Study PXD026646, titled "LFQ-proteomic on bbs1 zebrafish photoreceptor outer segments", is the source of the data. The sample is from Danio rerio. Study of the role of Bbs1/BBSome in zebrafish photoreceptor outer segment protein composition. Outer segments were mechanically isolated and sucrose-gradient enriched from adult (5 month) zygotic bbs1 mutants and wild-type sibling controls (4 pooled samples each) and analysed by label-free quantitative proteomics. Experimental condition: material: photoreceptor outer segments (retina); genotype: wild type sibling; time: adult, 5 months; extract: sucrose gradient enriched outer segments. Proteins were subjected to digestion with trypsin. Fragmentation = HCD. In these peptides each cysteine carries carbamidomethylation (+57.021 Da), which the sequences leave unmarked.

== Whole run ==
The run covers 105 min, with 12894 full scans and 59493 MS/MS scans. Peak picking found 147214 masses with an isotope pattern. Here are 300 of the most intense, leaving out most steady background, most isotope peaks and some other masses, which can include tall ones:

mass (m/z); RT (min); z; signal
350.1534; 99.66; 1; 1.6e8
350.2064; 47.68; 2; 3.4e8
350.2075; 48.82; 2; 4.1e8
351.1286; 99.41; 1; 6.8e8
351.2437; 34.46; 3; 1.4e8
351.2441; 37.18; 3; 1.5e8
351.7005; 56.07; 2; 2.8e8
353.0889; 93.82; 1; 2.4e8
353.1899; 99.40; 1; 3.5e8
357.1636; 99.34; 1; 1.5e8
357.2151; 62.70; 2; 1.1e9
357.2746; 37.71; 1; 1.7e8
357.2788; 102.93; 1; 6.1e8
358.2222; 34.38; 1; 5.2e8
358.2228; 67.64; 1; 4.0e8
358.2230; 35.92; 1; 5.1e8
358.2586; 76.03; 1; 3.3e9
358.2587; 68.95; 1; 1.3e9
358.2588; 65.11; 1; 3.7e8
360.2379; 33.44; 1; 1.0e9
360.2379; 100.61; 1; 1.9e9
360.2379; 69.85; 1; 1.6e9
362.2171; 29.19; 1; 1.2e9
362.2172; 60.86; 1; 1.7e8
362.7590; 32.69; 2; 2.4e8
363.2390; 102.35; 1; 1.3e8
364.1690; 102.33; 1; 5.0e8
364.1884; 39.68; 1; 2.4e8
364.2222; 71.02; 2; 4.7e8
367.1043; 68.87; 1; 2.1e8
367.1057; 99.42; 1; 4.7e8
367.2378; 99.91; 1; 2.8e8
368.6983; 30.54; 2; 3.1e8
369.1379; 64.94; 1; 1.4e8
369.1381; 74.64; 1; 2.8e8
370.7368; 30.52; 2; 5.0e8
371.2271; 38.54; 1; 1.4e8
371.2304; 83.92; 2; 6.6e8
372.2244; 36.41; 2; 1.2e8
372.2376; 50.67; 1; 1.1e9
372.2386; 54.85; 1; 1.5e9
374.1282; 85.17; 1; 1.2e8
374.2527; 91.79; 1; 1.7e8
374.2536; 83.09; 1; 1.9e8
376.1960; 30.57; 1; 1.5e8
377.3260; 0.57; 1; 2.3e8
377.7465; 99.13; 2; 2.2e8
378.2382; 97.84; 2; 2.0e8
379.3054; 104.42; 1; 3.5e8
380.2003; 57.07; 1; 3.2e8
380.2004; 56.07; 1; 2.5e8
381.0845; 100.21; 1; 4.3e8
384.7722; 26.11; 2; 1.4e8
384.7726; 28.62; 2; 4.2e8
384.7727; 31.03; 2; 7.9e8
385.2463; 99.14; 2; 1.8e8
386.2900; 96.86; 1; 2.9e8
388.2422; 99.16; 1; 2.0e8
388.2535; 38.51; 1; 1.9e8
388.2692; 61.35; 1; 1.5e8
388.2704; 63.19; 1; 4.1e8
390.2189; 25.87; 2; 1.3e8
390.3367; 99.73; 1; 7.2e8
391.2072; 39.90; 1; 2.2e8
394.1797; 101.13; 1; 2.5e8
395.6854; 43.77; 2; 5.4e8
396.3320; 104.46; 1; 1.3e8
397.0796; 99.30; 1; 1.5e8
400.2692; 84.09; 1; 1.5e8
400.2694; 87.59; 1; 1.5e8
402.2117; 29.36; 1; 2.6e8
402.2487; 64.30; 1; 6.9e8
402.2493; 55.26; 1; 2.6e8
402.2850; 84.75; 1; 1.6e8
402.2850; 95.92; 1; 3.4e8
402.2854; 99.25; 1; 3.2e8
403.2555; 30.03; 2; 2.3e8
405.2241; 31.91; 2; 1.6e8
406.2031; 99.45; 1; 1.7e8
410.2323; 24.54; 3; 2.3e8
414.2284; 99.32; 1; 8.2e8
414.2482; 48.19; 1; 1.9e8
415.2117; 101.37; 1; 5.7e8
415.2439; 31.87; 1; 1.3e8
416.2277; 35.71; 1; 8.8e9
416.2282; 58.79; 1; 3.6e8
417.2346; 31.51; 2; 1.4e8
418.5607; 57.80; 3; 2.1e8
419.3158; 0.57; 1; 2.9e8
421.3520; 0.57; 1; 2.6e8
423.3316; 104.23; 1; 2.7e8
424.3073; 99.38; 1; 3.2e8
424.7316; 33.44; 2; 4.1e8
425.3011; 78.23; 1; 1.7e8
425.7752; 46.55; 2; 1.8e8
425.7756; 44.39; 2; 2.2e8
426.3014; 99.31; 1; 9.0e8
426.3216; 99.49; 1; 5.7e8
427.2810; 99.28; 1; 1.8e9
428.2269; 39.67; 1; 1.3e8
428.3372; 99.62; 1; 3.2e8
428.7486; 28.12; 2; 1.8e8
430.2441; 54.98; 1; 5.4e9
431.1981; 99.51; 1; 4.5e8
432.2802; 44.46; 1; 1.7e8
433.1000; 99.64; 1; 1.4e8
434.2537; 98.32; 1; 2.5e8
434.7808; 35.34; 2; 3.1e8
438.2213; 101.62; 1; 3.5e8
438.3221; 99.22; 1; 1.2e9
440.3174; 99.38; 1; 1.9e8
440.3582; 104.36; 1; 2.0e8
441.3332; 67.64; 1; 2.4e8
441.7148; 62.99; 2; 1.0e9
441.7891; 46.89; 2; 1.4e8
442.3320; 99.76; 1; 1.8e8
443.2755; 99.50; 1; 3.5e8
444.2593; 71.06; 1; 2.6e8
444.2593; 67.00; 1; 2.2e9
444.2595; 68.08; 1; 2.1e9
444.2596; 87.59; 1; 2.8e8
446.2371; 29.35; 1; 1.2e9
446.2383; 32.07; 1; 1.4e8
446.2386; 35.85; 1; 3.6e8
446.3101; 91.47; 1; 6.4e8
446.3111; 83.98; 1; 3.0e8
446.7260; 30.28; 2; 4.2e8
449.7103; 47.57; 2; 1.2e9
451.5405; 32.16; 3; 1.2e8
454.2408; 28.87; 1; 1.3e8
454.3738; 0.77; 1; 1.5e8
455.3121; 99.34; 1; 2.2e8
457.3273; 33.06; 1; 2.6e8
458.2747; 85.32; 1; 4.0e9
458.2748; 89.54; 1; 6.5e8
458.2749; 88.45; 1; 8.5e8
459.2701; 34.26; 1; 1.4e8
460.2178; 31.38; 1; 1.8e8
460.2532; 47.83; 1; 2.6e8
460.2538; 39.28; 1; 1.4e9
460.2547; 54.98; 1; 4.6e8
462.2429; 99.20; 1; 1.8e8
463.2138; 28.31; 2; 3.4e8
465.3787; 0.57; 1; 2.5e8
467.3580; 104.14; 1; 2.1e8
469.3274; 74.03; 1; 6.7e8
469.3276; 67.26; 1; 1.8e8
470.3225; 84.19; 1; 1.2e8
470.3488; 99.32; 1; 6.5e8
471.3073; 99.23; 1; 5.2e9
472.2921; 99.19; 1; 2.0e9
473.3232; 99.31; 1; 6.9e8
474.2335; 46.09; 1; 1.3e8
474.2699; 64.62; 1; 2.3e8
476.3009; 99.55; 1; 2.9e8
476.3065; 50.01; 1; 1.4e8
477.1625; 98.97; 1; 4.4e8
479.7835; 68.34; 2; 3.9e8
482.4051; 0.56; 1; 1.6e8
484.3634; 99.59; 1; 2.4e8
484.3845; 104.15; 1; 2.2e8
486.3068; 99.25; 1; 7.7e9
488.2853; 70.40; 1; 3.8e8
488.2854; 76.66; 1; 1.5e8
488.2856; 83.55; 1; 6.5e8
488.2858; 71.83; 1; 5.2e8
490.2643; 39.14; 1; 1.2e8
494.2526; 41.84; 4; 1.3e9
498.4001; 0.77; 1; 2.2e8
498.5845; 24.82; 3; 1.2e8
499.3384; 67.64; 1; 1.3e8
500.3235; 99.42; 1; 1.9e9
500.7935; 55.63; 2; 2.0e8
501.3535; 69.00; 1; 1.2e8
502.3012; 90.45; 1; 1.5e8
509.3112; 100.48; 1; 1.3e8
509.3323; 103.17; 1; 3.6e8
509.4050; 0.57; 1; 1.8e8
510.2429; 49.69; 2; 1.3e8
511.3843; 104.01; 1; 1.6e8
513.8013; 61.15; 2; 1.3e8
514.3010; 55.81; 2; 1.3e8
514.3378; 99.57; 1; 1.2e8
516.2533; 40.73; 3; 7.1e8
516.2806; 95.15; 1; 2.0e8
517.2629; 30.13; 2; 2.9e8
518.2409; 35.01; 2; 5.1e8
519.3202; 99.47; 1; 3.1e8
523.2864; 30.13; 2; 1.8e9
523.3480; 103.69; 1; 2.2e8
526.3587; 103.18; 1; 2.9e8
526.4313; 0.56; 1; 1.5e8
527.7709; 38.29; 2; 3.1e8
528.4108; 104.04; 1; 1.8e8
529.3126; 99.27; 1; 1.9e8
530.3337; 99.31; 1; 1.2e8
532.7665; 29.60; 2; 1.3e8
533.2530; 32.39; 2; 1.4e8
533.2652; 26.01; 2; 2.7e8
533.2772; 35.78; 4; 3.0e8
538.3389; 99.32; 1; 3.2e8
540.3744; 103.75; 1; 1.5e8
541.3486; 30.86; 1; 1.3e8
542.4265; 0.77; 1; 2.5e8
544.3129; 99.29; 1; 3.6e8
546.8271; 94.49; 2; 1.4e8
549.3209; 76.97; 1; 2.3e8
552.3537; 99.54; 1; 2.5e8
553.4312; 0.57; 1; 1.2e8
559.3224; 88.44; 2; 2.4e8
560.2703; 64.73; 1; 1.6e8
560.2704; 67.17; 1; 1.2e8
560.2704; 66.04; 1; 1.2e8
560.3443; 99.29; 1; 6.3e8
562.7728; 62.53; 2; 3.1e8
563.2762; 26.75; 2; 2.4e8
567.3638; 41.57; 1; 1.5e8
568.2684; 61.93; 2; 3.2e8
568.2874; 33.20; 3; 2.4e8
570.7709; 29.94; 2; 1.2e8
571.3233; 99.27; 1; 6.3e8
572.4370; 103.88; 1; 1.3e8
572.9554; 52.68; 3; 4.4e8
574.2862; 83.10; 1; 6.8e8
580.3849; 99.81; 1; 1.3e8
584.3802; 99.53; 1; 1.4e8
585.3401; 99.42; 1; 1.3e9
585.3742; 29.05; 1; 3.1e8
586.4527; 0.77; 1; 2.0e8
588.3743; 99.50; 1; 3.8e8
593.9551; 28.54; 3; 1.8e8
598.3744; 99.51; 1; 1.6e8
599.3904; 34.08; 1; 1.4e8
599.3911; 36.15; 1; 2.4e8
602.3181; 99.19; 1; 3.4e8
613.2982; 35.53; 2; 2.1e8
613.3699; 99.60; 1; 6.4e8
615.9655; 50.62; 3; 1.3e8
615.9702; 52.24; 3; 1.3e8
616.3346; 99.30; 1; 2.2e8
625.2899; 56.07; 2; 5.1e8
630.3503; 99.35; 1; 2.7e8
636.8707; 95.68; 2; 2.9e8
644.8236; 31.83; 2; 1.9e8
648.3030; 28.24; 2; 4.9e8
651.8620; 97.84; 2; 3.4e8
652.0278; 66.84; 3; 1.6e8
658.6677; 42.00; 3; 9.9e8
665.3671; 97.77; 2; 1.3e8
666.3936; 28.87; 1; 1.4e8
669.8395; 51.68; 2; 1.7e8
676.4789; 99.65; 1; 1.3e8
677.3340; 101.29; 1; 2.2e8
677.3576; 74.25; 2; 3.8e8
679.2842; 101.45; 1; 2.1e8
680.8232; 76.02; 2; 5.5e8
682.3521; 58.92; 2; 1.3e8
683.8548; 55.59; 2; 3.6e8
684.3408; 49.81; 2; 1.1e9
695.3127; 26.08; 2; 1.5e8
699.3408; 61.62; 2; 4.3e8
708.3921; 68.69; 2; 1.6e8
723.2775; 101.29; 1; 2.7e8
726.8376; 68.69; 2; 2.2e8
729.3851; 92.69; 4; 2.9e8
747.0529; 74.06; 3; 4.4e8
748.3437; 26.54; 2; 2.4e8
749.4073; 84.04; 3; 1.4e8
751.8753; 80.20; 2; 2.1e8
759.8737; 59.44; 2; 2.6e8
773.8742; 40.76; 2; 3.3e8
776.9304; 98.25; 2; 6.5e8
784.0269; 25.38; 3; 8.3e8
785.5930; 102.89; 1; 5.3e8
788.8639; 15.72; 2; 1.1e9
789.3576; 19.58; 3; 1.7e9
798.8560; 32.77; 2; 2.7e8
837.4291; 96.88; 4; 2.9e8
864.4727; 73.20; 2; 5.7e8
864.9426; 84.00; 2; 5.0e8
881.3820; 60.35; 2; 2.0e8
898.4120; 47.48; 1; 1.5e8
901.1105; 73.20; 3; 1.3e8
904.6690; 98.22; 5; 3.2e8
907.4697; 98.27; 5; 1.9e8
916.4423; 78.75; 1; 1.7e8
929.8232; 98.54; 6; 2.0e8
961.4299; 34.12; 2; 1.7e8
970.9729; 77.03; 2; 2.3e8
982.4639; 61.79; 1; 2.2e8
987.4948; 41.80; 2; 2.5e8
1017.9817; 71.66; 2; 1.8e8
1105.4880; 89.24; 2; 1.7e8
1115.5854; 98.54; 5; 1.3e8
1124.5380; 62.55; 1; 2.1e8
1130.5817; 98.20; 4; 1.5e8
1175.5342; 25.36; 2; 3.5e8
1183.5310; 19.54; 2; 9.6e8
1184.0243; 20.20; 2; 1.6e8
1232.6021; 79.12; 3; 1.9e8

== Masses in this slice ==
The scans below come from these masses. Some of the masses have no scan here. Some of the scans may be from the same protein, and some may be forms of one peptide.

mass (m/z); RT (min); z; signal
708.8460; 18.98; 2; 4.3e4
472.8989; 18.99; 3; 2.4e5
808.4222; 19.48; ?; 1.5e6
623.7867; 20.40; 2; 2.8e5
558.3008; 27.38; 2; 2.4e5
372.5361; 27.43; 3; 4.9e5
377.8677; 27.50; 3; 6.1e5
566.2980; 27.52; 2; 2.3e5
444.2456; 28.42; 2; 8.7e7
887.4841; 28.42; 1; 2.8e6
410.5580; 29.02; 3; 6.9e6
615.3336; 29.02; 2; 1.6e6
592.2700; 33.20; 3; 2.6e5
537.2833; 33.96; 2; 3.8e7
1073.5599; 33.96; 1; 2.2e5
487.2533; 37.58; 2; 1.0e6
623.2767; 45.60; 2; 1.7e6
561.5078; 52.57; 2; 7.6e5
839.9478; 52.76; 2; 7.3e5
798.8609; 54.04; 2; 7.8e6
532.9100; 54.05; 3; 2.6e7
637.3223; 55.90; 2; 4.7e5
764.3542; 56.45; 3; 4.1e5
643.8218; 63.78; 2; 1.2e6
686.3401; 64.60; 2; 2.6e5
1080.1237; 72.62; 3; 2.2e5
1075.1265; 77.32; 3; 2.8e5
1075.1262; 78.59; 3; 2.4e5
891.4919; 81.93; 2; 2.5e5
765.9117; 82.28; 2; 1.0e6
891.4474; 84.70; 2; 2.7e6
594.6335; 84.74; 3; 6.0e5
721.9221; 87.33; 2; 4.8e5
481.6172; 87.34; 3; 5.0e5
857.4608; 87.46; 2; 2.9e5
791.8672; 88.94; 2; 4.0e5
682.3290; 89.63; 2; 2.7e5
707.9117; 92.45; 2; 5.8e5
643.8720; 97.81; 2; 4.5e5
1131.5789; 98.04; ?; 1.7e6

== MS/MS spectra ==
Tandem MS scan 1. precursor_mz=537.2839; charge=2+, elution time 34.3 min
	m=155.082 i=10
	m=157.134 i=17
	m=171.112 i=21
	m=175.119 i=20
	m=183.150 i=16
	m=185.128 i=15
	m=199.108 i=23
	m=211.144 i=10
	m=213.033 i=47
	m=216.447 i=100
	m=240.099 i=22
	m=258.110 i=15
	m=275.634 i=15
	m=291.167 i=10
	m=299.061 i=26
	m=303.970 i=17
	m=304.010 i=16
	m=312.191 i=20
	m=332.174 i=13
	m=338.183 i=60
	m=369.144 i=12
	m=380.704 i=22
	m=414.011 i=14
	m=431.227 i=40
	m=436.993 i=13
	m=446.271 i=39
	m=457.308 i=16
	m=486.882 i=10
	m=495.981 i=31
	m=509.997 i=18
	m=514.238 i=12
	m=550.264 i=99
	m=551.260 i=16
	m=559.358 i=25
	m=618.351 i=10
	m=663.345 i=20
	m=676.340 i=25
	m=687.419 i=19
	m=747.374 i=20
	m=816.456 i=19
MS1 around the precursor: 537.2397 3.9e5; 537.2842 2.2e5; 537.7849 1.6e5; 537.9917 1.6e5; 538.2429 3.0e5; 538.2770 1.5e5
Peak annotations: 175.12 (y1); 240.10 (b2-H2O); 258.11 (b2); 369.14 (b3-H2O); 446.27 (y4); 559.36 (y5); 687.42 (y6); 816.46 (y7)
Possible sequences: {"EQEQLSALR": "99%"}

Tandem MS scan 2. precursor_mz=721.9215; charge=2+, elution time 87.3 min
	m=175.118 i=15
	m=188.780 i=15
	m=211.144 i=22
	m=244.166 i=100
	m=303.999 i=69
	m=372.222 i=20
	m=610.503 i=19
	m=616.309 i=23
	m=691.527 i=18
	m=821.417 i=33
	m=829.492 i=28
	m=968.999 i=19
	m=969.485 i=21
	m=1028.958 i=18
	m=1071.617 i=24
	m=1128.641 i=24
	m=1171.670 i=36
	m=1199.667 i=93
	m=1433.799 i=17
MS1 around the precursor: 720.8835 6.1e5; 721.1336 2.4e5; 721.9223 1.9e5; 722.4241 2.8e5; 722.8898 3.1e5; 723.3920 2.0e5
Peak annotations: 244.17 (y2); 372.22 (y4); 829.49 (b7); 1071.62 (b9); 1128.64 (b10); 1199.67 (b11)
Possible sequences: {"RDFIVVVLEGAPK": "90%"}

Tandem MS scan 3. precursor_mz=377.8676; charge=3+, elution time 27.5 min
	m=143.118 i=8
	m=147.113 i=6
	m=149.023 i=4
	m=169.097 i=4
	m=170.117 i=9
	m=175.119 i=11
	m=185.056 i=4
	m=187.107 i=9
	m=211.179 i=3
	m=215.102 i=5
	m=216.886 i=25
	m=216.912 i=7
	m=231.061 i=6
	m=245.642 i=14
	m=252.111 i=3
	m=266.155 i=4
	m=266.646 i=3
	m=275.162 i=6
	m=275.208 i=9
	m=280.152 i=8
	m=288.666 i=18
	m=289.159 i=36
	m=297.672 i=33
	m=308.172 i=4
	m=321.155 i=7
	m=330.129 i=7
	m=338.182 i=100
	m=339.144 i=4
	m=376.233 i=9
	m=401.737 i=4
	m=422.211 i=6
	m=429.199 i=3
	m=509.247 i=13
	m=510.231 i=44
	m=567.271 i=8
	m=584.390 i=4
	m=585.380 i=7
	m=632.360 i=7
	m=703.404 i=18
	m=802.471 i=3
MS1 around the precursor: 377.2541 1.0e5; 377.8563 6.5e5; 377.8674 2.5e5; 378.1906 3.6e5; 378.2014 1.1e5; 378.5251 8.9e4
Peak annotations: 147.11 (y1); 187.11 (a2); 215.10 (b2); 275.21 (y2); 308.17 (y5-NH3^2+); 330.13 (b3); 401.74 (y7^2+); 429.20 (b4); 632.36 (y5); 703.40 (y6); 802.47 (y7)
Possible sequences: {"VDDVAELDKK": "99%"}

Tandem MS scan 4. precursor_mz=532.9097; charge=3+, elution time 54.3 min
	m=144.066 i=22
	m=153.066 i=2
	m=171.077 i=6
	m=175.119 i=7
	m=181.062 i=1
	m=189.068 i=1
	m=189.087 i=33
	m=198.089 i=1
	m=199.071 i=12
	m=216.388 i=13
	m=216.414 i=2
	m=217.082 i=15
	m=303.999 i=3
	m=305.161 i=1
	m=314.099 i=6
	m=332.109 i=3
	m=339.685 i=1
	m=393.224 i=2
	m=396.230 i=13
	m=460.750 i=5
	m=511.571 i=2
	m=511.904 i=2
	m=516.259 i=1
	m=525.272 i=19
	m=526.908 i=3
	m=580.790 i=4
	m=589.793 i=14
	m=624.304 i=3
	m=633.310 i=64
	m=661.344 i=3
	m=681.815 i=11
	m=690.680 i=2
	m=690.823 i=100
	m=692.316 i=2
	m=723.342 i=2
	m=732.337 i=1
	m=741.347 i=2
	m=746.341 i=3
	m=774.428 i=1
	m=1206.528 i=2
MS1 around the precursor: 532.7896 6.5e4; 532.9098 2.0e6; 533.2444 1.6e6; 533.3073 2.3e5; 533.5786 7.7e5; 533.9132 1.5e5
Peak annotations: 175.12 (y1); 189.09 (a2); 199.07 (b2-H2O); 217.08 (b2); 305.16 (y2-NH3); 314.10 (b3-H2O); 332.11 (b3); 339.69 (y5^2+); 393.22 (y3); 396.23 (y6^2+); 460.75 (y7^2+); 525.27 (y8^2+); 526.91 (parent-H2O^3+); 580.79 (y9-H2O^2+); 589.79 (y9^2+); 624.30 (y10-H2O^2+); 633.31 (y10^2+); 661.34 (y5-NH3); 681.82 (y11-H2O^2+); 690.82 (y11^2+); 732.34 (y12-H2O^2+); 741.35 (y12^2+); 774.43 (y6-NH3)
Possible sequences: {"DTDSEEEIREAFR": "99%"}

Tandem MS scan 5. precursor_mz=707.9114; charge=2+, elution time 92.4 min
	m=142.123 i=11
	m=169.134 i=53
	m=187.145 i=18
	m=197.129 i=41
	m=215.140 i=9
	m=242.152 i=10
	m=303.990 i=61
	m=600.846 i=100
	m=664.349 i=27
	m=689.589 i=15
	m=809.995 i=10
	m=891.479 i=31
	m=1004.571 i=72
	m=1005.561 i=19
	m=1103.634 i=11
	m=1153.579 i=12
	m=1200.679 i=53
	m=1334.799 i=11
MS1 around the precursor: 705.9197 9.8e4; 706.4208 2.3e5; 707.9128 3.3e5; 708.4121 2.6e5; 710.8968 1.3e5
Peak annotations: 187.15 (a2); 197.13 (b2-H2O); 215.14 (b2); 600.85 (y11^2+); 664.35 (y6); 891.48 (y8); 1004.57 (y9); 1103.63 (y10); 1200.68 (y11)
Possible sequences: {"LTPVLNLLTESSK": "90%"}

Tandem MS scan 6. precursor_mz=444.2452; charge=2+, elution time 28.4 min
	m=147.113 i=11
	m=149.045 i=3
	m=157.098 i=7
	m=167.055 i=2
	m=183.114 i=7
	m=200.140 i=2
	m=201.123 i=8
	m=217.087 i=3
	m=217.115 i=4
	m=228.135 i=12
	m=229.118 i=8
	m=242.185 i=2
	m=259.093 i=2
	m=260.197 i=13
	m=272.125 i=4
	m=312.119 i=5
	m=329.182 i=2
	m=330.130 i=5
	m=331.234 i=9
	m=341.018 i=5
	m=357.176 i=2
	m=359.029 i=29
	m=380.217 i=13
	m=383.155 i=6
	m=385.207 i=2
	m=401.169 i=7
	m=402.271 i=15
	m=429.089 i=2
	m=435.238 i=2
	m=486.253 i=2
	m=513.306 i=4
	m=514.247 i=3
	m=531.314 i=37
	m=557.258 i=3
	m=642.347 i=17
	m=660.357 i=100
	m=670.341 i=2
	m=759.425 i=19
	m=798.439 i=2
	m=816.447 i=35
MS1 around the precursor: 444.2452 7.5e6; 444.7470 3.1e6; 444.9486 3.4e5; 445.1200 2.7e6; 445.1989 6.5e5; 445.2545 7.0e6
Peak annotations: 147.11 (y1); 157.10 (int GV); 200.14 (a3); 201.12 (int VE-CO); 228.14 (b3); 229.12 (int VE); 242.19 (y2-H2O); 259.09 (int EE); 260.20 (y2); 272.13 (int EAA); 312.12 (int EEA-H2O); 329.18 (a4); 330.13 (int EEA); 331.23 (y3); 357.18 (b4); 380.22 (y7^2+); 385.21 (int EAAL); 401.17 (int EEAA); 402.27 (y4); 435.24 (parent-H2O^2+); 513.31 (y5-H2O); 531.31 (y5); 557.26 (b6); 642.35 (y6-H2O); 660.36 (y6); 759.43 (y7); 798.44 (y8-H2O); 816.45 (y8)
Possible sequences: {"AGVEEAALK": "99%"}

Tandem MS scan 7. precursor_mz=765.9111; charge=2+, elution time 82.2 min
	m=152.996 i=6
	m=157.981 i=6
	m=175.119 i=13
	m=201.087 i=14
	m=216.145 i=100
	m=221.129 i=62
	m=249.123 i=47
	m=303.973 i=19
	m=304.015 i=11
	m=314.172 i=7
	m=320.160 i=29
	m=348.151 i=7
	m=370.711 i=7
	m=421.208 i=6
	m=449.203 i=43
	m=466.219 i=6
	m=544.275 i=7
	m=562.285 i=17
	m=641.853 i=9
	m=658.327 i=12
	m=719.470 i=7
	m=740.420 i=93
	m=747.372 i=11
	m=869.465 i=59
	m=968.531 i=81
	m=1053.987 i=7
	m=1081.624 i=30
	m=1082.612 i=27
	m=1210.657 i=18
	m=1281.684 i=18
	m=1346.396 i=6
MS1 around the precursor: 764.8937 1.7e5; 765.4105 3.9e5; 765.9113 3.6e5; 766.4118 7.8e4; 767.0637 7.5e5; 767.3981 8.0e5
Peak annotations: 175.12 (y1); 201.09 (int AE); 221.13 (a2); 249.12 (b2); 314.17 (int AEI); 320.16 (b3); 370.71 (y6^2+); 421.21 (a4); 449.20 (b4); 544.28 (b5-H2O); 562.29 (b5); 740.42 (y6); 869.47 (y7); 968.53 (y8); 1081.62 (y9); 1210.66 (y10); 1281.68 (y11)
Possible sequences: {"TFAEIVEPFHAIR with an M+1 precursor": "99%"}

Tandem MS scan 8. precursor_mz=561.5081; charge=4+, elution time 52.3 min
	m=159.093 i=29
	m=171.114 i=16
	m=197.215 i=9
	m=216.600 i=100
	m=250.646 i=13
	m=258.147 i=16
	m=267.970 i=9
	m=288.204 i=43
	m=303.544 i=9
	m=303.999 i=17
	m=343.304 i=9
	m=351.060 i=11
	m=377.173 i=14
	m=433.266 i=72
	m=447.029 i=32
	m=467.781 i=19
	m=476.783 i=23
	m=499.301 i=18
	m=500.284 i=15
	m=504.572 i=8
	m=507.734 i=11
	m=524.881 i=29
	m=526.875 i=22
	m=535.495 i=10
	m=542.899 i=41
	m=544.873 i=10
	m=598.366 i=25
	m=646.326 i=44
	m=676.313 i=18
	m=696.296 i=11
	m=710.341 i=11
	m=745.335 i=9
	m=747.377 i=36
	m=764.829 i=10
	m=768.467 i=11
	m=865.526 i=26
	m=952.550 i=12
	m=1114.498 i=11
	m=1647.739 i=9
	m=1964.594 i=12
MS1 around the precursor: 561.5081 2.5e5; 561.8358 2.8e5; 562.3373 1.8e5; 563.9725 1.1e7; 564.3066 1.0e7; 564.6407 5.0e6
Peak annotations: 159.09 (Imm-W); 250.65 (y4^2+); 288.20 (y2); 377.17 (b6^2+); 500.28 (y4); 676.31 (y15^3+)
Possible sequences: {"SQHERDPYYQWDHPDLR with an M+1 precursor": "60%"}

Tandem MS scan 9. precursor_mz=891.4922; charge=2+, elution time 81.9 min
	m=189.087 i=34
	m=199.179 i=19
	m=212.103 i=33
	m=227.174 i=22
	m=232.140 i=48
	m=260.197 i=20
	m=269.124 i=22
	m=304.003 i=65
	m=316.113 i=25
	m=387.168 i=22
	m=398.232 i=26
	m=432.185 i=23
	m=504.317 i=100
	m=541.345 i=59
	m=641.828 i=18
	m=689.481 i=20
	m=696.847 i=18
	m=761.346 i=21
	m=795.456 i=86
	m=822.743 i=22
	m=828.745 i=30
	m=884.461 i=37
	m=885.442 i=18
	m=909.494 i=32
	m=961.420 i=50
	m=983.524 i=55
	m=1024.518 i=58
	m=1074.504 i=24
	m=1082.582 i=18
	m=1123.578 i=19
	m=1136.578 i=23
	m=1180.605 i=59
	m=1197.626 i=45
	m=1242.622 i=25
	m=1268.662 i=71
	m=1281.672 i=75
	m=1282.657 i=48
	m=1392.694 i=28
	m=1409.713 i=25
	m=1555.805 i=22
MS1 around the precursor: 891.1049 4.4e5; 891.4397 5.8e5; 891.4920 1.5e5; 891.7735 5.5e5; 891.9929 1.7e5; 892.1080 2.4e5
Peak annotations: 199.18 (a2); 227.17 (b2); 232.14 (y2); 541.35 (y5); 884.46 (y8); 983.52 (y9); 1082.58 (y10); 1180.61 (y11-NH3); 1197.63 (y11); 1268.66 (y12); 1555.81 (y15)
Possible sequences: {"LITSVADVVNNDPVIGR": "99%"}

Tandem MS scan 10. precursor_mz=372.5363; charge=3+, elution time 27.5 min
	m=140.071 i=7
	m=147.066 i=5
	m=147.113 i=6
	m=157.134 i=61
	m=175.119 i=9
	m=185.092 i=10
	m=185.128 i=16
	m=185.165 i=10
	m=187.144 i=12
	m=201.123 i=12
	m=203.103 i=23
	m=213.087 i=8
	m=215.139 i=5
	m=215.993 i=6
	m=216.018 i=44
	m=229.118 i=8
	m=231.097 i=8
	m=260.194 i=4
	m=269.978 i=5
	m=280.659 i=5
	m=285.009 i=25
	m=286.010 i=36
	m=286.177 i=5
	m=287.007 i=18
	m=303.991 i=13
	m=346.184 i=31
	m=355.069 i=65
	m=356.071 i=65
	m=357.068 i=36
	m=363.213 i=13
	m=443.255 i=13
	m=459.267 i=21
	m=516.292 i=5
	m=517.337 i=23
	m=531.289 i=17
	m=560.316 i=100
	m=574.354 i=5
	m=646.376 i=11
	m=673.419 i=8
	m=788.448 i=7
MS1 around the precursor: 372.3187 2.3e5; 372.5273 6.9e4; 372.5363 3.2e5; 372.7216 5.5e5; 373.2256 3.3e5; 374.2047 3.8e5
Peak annotations: 147.11 (y1); 203.10 (a2); 213.09 (b2-H2O); 231.10 (b2); 443.26 (y8^2+); 517.34 (y4); 574.35 (y5); 673.42 (y6); 788.45 (y7)
Possible sequences: {"TEPDVGKLEK": "90%"}

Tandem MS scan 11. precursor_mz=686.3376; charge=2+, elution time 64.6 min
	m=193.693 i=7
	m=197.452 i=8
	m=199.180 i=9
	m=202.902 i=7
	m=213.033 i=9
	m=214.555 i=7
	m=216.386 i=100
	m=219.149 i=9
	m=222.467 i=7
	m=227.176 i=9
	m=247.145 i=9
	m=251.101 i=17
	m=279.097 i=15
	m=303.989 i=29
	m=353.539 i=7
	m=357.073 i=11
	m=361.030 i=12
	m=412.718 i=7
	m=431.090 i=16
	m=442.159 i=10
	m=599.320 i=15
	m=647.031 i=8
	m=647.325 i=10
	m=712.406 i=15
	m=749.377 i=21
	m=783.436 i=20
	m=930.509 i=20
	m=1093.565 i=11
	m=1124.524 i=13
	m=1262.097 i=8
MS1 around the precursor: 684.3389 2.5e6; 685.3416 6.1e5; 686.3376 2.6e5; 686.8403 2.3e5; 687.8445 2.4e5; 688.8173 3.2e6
Peak annotations: 251.10 (a2); 279.10 (b2); 442.16 (b3); 599.32 (y5); 712.41 (y6); 783.44 (y7); 930.51 (y8); 1093.57 (y9)
Possible sequences: {"DYYFALSHTVR": "99%"}

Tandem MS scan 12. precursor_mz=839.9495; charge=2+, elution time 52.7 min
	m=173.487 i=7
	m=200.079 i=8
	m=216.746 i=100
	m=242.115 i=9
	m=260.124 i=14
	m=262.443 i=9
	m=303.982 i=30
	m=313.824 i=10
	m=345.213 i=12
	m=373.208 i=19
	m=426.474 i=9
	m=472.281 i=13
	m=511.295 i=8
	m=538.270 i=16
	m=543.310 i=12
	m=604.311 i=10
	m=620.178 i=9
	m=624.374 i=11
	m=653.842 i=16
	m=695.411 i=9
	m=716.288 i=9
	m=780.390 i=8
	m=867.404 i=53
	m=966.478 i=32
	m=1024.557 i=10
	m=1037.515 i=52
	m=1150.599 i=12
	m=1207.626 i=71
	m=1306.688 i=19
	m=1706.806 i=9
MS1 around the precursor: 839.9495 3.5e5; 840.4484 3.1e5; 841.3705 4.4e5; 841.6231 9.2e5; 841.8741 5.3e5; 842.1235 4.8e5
Peak annotations: 242.12 (b3-H2O); 260.12 (b3); 345.21 (a4); 373.21 (b4); 472.28 (b5); 511.30 (b6-H2O); 538.27 (y4); 604.31 (y11^2+); 624.37 (b7-H2O); 653.84 (y12^2+); 695.41 (b8-H2O); 780.39 (y6); 867.40 (y7); 966.48 (y8); 1037.52 (y9); 1150.60 (y10); 1207.63 (y11); 1306.69 (y12)
Possible sequences: {"TTGLVGLAVSQNPHER": "99%"}

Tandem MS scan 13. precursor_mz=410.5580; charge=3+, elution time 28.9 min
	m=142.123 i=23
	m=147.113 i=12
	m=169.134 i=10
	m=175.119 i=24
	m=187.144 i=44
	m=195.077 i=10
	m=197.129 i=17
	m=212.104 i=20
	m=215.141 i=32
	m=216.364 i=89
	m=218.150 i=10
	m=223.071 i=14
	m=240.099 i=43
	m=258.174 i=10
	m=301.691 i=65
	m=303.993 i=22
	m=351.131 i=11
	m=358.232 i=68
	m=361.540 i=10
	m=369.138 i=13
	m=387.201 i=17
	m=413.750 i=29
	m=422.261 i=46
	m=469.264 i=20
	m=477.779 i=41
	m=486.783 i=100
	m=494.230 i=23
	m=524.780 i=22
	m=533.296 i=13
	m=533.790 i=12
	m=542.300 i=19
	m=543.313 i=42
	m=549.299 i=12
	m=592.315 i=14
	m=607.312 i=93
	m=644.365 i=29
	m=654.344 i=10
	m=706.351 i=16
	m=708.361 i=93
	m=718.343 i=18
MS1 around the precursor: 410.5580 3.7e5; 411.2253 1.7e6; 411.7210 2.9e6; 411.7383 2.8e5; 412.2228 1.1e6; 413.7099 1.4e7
Peak annotations: 175.12 (y1); 240.10 (b2-H2O); 258.17 (y4^2+); 301.69 (y5^2+); 358.23 (y6^2+); 369.14 (b3-H2O); 413.75 (y7-NH3^2+); 422.26 (y7^2+); 477.78 (y8-H2O^2+); 486.78 (y8^2+); 542.30 (y9-NH3^2+)
Possible sequences: {"EQEQLSALRR": "99%"}

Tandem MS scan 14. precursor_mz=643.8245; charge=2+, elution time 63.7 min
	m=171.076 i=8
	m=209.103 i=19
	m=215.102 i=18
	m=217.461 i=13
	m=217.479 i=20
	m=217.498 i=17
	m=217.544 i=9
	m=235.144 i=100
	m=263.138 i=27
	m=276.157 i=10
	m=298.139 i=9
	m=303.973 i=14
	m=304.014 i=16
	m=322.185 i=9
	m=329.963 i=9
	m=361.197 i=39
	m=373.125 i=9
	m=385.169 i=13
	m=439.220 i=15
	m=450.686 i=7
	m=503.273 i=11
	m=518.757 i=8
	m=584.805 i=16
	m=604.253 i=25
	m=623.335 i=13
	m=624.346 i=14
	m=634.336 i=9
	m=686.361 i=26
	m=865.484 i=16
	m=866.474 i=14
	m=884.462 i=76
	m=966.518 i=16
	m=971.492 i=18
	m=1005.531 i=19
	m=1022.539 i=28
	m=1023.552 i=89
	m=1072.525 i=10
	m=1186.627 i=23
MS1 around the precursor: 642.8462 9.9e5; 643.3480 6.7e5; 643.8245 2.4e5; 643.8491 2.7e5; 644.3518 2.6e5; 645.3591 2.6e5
Peak annotations: 215.10 (b2); 298.14 (b3-H2O); 361.20 (y2); 385.17 (b4-H2O); 686.36 (y5); 884.46 (y7); 971.49 (y8)
Possible sequences: {"VDTSPTPLDWR": "99%"}

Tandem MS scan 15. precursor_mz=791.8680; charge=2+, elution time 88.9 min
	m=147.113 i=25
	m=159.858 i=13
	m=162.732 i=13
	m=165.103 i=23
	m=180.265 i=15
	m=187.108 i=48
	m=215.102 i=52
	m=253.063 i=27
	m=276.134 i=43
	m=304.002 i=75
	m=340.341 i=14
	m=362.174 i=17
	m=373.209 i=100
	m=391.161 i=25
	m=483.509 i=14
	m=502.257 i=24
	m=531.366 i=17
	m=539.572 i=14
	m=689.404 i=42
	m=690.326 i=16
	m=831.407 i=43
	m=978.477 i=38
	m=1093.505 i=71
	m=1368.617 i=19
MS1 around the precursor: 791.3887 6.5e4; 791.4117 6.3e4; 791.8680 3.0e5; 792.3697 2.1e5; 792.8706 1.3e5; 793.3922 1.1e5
Peak annotations: 147.11 (y1); 187.11 (a2); 215.10 (b2); 276.13 (int FQ); 362.17 (b3); 373.21 (y3); 391.16 (int FQD); 502.26 (y4); 831.41 (y7); 978.48 (y8); 1093.51 (y9); 1368.62 (y11)
Possible sequences: {"DVFQDFSELEPEK": "99%"}

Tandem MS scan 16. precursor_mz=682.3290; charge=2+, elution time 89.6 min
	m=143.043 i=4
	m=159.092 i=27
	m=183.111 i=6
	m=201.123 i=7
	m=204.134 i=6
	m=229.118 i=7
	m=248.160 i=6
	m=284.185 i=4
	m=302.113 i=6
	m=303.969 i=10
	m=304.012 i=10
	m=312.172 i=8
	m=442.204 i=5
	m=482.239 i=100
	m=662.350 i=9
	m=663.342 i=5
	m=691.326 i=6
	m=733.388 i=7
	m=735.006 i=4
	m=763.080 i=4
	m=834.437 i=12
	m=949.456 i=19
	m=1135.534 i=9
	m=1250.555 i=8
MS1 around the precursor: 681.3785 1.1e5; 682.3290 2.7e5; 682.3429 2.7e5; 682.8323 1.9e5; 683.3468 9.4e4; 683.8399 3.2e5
Peak annotations: 159.09 (Imm-W); 201.12 (a2); 229.12 (b2); 248.16 (y2); 662.35 (y5); 733.39 (y6); 834.44 (y7); 949.46 (y8); 1135.53 (y9); 1250.56 (y10)
Possible sequences: {"LDWDTAWDITK": "99%"}

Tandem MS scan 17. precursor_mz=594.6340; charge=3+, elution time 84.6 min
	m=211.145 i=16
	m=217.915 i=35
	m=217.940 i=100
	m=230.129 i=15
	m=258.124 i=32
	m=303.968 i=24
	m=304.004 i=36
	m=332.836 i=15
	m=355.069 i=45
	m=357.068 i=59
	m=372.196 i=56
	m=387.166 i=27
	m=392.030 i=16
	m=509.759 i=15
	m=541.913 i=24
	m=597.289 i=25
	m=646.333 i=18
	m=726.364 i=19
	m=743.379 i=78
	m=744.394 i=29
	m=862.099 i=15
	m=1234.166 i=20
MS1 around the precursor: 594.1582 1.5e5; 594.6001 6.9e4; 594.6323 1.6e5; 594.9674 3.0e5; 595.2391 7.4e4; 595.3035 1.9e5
Peak annotations: 230.13 (a2); 258.12 (b2); 372.20 (y6^2+); 387.17 (b3); 646.33 (y5); 726.36 (y6-NH3); 743.38 (y6)
Possible sequences: {"AWEPLIEEAPANQWK": "90%"}

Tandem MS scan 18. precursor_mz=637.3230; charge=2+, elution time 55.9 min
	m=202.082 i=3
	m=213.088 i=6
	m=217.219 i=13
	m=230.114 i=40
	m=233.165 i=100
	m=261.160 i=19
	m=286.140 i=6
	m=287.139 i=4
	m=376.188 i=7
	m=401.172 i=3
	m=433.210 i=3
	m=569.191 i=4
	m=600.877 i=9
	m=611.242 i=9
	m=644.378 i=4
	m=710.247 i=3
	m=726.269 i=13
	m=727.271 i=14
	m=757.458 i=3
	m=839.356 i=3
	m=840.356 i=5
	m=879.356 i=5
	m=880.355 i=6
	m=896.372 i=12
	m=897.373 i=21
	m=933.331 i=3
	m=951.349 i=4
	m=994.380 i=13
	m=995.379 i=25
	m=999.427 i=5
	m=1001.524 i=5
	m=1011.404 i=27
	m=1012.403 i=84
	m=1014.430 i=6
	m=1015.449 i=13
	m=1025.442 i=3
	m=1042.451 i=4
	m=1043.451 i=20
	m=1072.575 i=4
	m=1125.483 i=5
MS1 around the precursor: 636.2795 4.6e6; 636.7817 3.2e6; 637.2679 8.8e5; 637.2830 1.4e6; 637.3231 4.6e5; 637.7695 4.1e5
Peak annotations: 202.08 (b2); 287.14 (y2-NH3); 644.38 (y5); 757.46 (y6); 1001.52 (y8); 1072.58 (y9)
Possible sequences: {"NSADEINLIER": "90%"}

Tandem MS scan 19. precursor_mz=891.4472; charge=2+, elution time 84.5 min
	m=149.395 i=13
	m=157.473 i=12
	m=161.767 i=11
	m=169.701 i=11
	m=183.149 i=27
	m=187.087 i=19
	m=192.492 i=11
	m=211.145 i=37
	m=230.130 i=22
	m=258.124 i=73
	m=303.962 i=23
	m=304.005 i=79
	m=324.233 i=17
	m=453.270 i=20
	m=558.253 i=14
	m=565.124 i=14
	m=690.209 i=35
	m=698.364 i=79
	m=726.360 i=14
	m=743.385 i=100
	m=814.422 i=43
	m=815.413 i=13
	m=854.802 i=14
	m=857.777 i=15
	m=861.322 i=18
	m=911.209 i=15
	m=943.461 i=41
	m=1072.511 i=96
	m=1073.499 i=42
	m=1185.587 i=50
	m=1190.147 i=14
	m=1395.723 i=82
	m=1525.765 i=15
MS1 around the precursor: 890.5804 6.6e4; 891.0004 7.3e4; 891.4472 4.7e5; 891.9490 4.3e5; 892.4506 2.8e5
Peak annotations: 183.15 (int PL-CO); 211.15 (int PL); 230.13 (a2); 258.12 (b2); 453.27 (int EPLI); 698.36 (y12^2+); 726.36 (y6-NH3); 743.39 (y6); 814.42 (y7); 943.46 (y8); 1072.51 (y9); 1185.59 (y10); 1395.72 (y12)
Possible sequences: {"AWEPLIEEAPANQWK": "99%"}

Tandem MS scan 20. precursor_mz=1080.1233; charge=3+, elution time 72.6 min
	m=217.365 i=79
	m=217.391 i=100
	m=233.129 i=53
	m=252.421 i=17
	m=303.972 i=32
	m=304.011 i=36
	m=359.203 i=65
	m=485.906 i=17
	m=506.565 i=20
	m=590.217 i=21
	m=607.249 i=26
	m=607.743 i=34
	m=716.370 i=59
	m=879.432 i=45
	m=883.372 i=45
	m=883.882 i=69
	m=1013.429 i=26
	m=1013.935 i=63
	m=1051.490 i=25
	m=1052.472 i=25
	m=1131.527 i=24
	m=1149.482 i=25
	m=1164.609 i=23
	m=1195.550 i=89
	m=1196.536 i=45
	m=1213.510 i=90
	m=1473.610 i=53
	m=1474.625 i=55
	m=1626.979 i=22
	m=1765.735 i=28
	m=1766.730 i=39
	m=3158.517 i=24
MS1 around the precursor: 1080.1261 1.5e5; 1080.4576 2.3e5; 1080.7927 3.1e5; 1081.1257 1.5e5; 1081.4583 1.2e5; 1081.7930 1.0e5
Peak annotations: 359.20 (y3); 607.25 (b9^2+); 716.37 (y6); 879.43 (y7); 883.37 (y16^2+); 1013.43 (y18^2+); 1051.49 (y9); 1195.55 (y11); 1213.51 (b9); 1473.61 (b11); 1474.63 (b11 iso1); 1765.74 (y16); 1766.73 (y16 iso1)
Possible sequences: {"YNM[Oxidation]RPEDYQPYPDDGWGSGDYPM[Oxidation]LPSR": "90%"}

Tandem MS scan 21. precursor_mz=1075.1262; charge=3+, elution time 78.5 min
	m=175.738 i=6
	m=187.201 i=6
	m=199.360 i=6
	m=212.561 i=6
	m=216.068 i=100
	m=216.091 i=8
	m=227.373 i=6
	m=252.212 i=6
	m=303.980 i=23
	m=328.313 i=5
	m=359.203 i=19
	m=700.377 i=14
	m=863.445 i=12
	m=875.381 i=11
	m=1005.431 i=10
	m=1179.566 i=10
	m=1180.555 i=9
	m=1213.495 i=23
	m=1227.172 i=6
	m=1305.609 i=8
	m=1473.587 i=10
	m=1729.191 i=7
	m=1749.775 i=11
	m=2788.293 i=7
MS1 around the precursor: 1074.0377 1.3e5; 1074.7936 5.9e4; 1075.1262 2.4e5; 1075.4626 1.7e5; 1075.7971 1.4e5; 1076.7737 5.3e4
Peak annotations: 359.20 (y3); 700.38 (y6); 863.45 (y7); 875.38 (y16^2+); 1005.43 (y18^2+); 1179.57 (y11); 1213.50 (b9); 1473.59 (b11); 1749.78 (y16)
Possible sequences: {"YNM[Oxidation]RPEDYQPYPDDGWGSGDYPMLPSR with an M+1 precursor": "60%"}

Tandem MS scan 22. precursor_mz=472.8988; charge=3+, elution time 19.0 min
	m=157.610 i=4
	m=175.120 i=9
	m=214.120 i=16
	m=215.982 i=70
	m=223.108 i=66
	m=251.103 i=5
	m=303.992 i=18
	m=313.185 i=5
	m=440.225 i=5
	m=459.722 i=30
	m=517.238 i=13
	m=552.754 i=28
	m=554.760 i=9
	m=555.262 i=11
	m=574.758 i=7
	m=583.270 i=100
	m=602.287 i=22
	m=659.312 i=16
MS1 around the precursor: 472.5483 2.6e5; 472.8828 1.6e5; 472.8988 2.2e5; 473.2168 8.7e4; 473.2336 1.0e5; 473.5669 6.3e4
Peak annotations: 175.12 (y1); 214.12 (b2); 313.19 (b3); 459.72 (y8^2+); 517.24 (y9^2+); 552.75 (y10^2+); 602.29 (y11^2+); 659.31 (y12^2+)
Possible sequences: {"VNVADGASEENRR": "99%"}

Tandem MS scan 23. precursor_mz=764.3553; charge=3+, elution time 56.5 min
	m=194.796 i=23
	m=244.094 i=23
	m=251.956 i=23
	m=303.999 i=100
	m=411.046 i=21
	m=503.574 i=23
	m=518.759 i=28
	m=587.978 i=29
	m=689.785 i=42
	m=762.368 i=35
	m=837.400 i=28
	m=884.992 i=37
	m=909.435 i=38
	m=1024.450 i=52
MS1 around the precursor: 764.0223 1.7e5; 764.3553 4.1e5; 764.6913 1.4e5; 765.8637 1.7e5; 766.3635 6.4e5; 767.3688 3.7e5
Peak annotations: 518.76 (b9^2+); 762.37 (y7); 837.40 (b7); 909.44 (y8); 1024.45 (y9)
Possible sequences: {"LSEQHLEQATEDFEQEGTAK with an M+1 precursor": "90%"}

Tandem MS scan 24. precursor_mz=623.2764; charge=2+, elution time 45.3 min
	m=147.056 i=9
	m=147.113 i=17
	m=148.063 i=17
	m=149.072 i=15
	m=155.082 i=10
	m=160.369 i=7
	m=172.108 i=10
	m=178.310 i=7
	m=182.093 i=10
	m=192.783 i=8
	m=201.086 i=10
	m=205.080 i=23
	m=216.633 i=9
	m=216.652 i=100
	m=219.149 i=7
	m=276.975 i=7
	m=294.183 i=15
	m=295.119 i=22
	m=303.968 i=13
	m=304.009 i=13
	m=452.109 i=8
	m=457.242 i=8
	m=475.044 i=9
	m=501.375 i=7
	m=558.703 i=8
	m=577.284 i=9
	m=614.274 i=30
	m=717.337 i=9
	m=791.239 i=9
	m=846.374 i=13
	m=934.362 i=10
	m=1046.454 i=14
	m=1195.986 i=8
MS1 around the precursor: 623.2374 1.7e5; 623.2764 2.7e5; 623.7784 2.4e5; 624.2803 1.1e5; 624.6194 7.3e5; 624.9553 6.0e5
Peak annotations: 147.11 (y1); 172.11 (a2); 182.09 (b2-H2O); 294.18 (y2); 457.24 (y3); 614.27 (parent-H2O^2+); 717.34 (y5); 846.37 (y6); 934.36 (b8-H2O); 1046.45 (y8)
Possible sequences: {"QAAEEEMYFK": "99%"}

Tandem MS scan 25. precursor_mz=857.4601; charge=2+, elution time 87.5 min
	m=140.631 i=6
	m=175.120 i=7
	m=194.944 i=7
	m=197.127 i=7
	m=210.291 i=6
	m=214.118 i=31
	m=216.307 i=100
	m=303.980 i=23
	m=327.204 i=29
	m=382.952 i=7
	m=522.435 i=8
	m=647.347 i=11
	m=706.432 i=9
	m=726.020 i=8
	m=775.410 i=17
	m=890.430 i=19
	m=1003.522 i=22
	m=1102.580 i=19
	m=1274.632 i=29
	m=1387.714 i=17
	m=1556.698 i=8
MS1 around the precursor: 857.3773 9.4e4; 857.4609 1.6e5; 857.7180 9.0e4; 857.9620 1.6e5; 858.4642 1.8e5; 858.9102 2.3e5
Peak annotations: 175.12 (y1); 214.12 (b2); 327.20 (b3); 647.35 (y6); 775.41 (y7); 890.43 (y8); 1003.52 (y9); 1102.58 (y10); 1274.63 (y12); 1387.71 (y13)
Possible sequences: {"VNILGDVIDQGSTNLR": "99%"}

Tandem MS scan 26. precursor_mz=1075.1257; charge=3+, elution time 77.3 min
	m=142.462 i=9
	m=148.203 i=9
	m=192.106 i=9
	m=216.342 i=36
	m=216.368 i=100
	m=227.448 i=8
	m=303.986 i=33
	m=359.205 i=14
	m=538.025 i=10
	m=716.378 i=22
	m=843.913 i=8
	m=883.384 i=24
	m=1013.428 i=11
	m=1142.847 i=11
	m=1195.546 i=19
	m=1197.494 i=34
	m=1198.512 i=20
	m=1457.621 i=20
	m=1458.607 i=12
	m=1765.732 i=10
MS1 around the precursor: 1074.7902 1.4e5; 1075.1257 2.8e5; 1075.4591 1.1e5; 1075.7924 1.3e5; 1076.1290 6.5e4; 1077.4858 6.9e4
Peak annotations: 359.21 (y3); 716.38 (y6); 883.38 (y16^2+); 1013.43 (y18^2+); 1195.55 (y11); 1197.49 (b9); 1457.62 (b11); 1765.73 (y16)
Possible sequences: {"YNMRPEDYQPYPDDGWGSGDYPM[Oxidation]LPSR with an M+1 precursor": "60%"}

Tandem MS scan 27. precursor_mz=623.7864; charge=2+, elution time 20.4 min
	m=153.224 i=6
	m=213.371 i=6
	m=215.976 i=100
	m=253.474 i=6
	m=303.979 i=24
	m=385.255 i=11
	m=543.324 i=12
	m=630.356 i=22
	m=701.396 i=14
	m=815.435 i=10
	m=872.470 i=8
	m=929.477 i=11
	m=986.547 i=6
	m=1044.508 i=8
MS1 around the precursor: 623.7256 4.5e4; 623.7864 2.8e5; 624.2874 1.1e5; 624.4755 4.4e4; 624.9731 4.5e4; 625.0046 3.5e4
Peak annotations: 385.26 (y3); 543.32 (y5); 630.36 (y6); 701.40 (y7); 815.44 (y8); 929.48 (y10); 1044.51 (y11)
Possible sequences: {"SDDGGNASGTPIR": "99%"}

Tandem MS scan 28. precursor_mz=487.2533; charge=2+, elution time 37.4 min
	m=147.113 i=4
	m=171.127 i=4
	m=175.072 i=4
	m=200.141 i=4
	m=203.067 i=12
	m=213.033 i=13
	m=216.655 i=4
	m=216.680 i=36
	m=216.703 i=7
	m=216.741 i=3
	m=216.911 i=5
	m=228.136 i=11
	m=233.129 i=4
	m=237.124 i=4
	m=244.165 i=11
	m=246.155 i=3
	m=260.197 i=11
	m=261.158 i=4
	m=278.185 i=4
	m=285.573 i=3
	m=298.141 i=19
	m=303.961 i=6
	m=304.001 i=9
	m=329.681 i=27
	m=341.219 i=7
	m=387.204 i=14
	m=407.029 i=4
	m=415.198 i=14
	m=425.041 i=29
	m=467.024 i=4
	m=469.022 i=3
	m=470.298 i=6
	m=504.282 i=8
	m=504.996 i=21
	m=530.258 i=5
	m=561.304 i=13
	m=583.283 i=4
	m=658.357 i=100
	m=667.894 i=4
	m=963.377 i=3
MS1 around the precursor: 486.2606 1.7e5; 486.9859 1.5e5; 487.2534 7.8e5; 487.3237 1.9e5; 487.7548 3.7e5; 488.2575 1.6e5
Peak annotations: 147.11 (y1); 175.07 (a2); 203.07 (b2); 244.17 (y2); 298.14 (b3-H2O); 329.68 (y6^2+); 415.20 (int PGPY); 504.28 (y4); 561.30 (y5); 658.36 (y6)
Possible sequences: {"DSLPGPYPK": "99%"}

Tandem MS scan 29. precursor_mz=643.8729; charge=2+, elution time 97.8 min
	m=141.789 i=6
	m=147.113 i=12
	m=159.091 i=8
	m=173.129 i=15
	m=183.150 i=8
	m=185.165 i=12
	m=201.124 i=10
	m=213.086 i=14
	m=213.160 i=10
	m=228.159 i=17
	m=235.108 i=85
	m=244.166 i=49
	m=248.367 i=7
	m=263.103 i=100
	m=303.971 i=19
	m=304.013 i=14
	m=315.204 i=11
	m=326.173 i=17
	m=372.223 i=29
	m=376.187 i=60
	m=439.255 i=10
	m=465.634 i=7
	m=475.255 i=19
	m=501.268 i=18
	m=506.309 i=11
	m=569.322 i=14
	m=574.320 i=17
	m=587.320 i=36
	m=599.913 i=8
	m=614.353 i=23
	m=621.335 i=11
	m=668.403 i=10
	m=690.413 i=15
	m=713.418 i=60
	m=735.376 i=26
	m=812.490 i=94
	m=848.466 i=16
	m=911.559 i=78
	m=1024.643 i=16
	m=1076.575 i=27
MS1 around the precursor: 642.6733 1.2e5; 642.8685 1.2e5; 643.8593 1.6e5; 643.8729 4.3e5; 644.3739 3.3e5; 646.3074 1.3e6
Peak annotations: 147.11 (y1); 185.17 (int IV-CO); 213.16 (int IV); 235.11 (a2); 244.17 (y2); 263.10 (b2); 315.20 (y3); 372.22 (y4); 376.19 (b3); 475.26 (b4); 501.27 (y5); 574.32 (b5); 614.35 (y6); 713.42 (y7); 812.49 (y8); 911.56 (y9); 1024.64 (y10)
Possible sequences: {"DFIVVVLEGAPK": "99%"}

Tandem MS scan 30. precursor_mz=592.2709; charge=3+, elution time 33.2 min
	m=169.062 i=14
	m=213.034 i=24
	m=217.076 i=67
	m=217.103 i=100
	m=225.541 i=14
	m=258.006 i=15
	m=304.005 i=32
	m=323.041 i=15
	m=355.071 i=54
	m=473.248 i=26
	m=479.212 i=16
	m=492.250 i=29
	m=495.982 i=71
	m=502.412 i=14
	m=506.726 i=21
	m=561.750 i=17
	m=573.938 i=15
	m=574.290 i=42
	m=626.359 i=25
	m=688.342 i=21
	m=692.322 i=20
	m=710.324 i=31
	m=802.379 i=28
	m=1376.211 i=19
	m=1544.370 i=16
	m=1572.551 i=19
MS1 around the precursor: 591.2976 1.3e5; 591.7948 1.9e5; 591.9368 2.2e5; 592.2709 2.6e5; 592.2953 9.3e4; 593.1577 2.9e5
Peak annotations: 169.06 (b2-H2O); 473.25 (y4); 574.29 (y5); 688.34 (y6); 710.32 (b7-H2O); 802.38 (y7)
Possible sequences: {"EGGLHFSPM[Oxidation]NNTSNPR with an M+1 precursor": "90%"}

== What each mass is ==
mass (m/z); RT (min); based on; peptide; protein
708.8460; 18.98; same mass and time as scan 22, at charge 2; VNVADGASEENRR; add3a
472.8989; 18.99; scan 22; VNVADGASEENRR; add3a
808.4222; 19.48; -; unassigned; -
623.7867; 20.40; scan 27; SDDGGNASGTPIR; add3a
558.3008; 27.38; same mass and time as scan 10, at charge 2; TEPDVGKLEK; ndufa5
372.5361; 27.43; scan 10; TEPDVGKLEK; ndufa5
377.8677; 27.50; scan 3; VDDVAELDKK; pygl (or a close relative)
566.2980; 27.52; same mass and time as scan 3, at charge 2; VDDVAELDKK; pygl (or a close relative)
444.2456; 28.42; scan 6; AGVEEAALK; sncgb
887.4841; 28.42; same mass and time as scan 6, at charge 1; AGVEEAALK; sncgb
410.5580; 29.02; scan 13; EQEQLSALRR; atp5if1b
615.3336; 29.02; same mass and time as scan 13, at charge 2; EQEQLSALRR; atp5if1b
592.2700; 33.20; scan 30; EGGLHFSPM[Oxidation]NNTSNPR with an M+1 precursor; si:ch211-195b15.7
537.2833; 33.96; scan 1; EQEQLSALR; atp5if1b
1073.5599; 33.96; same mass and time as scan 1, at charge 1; EQEQLSALR; atp5if1b
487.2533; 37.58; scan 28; DSLPGPYPK; ndufb8
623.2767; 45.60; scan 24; QAAEEEMYFK; atp5if1b
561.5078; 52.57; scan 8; SQHERDPYYQWDHPDLR with an M+1 precursor (uncertain); ndufb8, if the peptide is right
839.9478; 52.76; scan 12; TTGLVGLAVSQNPHER; ndufa5
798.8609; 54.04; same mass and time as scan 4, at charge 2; DTDSEEEIREAFR; calm1a
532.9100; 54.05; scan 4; DTDSEEEIREAFR; calm1a
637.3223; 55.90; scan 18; NSADEINLIER; dmxl2
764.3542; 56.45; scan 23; LSEQHLEQATEDFEQEGTAK with an M+1 precursor; dmxl2
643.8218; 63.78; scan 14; VDTSPTPLDWR; ndufb8
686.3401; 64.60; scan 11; DYYFALSHTVR; pygl
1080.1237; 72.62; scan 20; YNM[Oxidation]RPEDYQPYPDDGWGSGDYPM[Oxidation]LPSR; ndufb8
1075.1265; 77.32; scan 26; YNMRPEDYQPYPDDGWGSGDYPM[Oxidation]LPSR with an M+1 precursor (uncertain); ndufb8, if the peptide is right
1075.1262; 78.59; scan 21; YNM[Oxidation]RPEDYQPYPDDGWGSGDYPMLPSR with an M+1 precursor (uncertain); ndufb8, if the peptide is right
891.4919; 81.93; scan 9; LITSVADVVNNDPVIGR; pygl
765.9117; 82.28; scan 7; TFAEIVEPFHAIR with an M+1 precursor; ndufc2
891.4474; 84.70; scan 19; AWEPLIEEAPANQWK; ndufa5
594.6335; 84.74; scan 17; AWEPLIEEAPANQWK; ndufa5
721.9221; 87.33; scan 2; RDFIVVVLEGAPK; mgarpa
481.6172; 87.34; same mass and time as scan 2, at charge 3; RDFIVVVLEGAPK; mgarpa
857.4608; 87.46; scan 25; VNILGDVIDQGSTNLR; add3a
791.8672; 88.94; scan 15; DVFQDFSELEPEK; pygl
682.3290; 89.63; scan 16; LDWDTAWDITK; pygl
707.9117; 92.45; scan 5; LTPVLNLLTESSK; si:ch211-195b15.7
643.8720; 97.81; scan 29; DFIVVVLEGAPK; mgarpa
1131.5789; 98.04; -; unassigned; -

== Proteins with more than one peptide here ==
- Scans 1, 13 and 24: 3 peptides of ATPase inhibitor B, mitochondrial (atp5if1b, Q1LYB6). These scans cover residues 52-61 and 64-73 of its 107 residues.
- Scans 2 and 29: 2 peptides of Si:ch211-235e9.8 (mgarpa, E7F5B6). These scans cover residues 607-619 of its 658 residues.
- Scans 3, 9, 11, 15 and 16: 5 peptides of Glycogen phosphorylase, liver form isoform X2 (pygl, A0AC58H0W7). These scans cover residues 61-71, 369-379, 476-488, 632-648 and 725-734 of its 864 residues. 1 of the peptides could also come from a close relative.
- Scans 5 and 30: 2 peptides of Synembryn (si:ch211-195b15.7, A0A8M3AY41). These scans cover residues 236-251 and 520-532 of its 728 residues.
- Scans 10, 12, 17 and 19: 3 peptides of NADH dehydrogenase [ubiquinone] 1 alpha subcomplex subunit 5 (ndufa5, Q5BJA2). These scans cover residues 8-23, 61-70 and 99-113 of its 116 residues.
- Scans 14, 20 and 28: 3 peptides of NADH dehydrogenase [ubiquinone] 1 beta subcomplex subunit 8, mitochondrial (ndufb8, Q6P5L5). These scans cover residues 37-45, 57-83 and 119-129 of its 188 residues. Scans 8, 21 and 26 may belong here too.
- Scans 18 and 23: 2 peptides of DmX-like protein 2 (dmxl2, U5U756). These scans cover residues 414-433 and 1865-1875 of its 3050 residues.
- Scans 22, 25 and 27: 3 peptides of Adducin 3 (gamma) a (add3a, A0A2R8Q5P5). These scans cover residues 192-207, 446-458 and 466-478 of its 678 residues.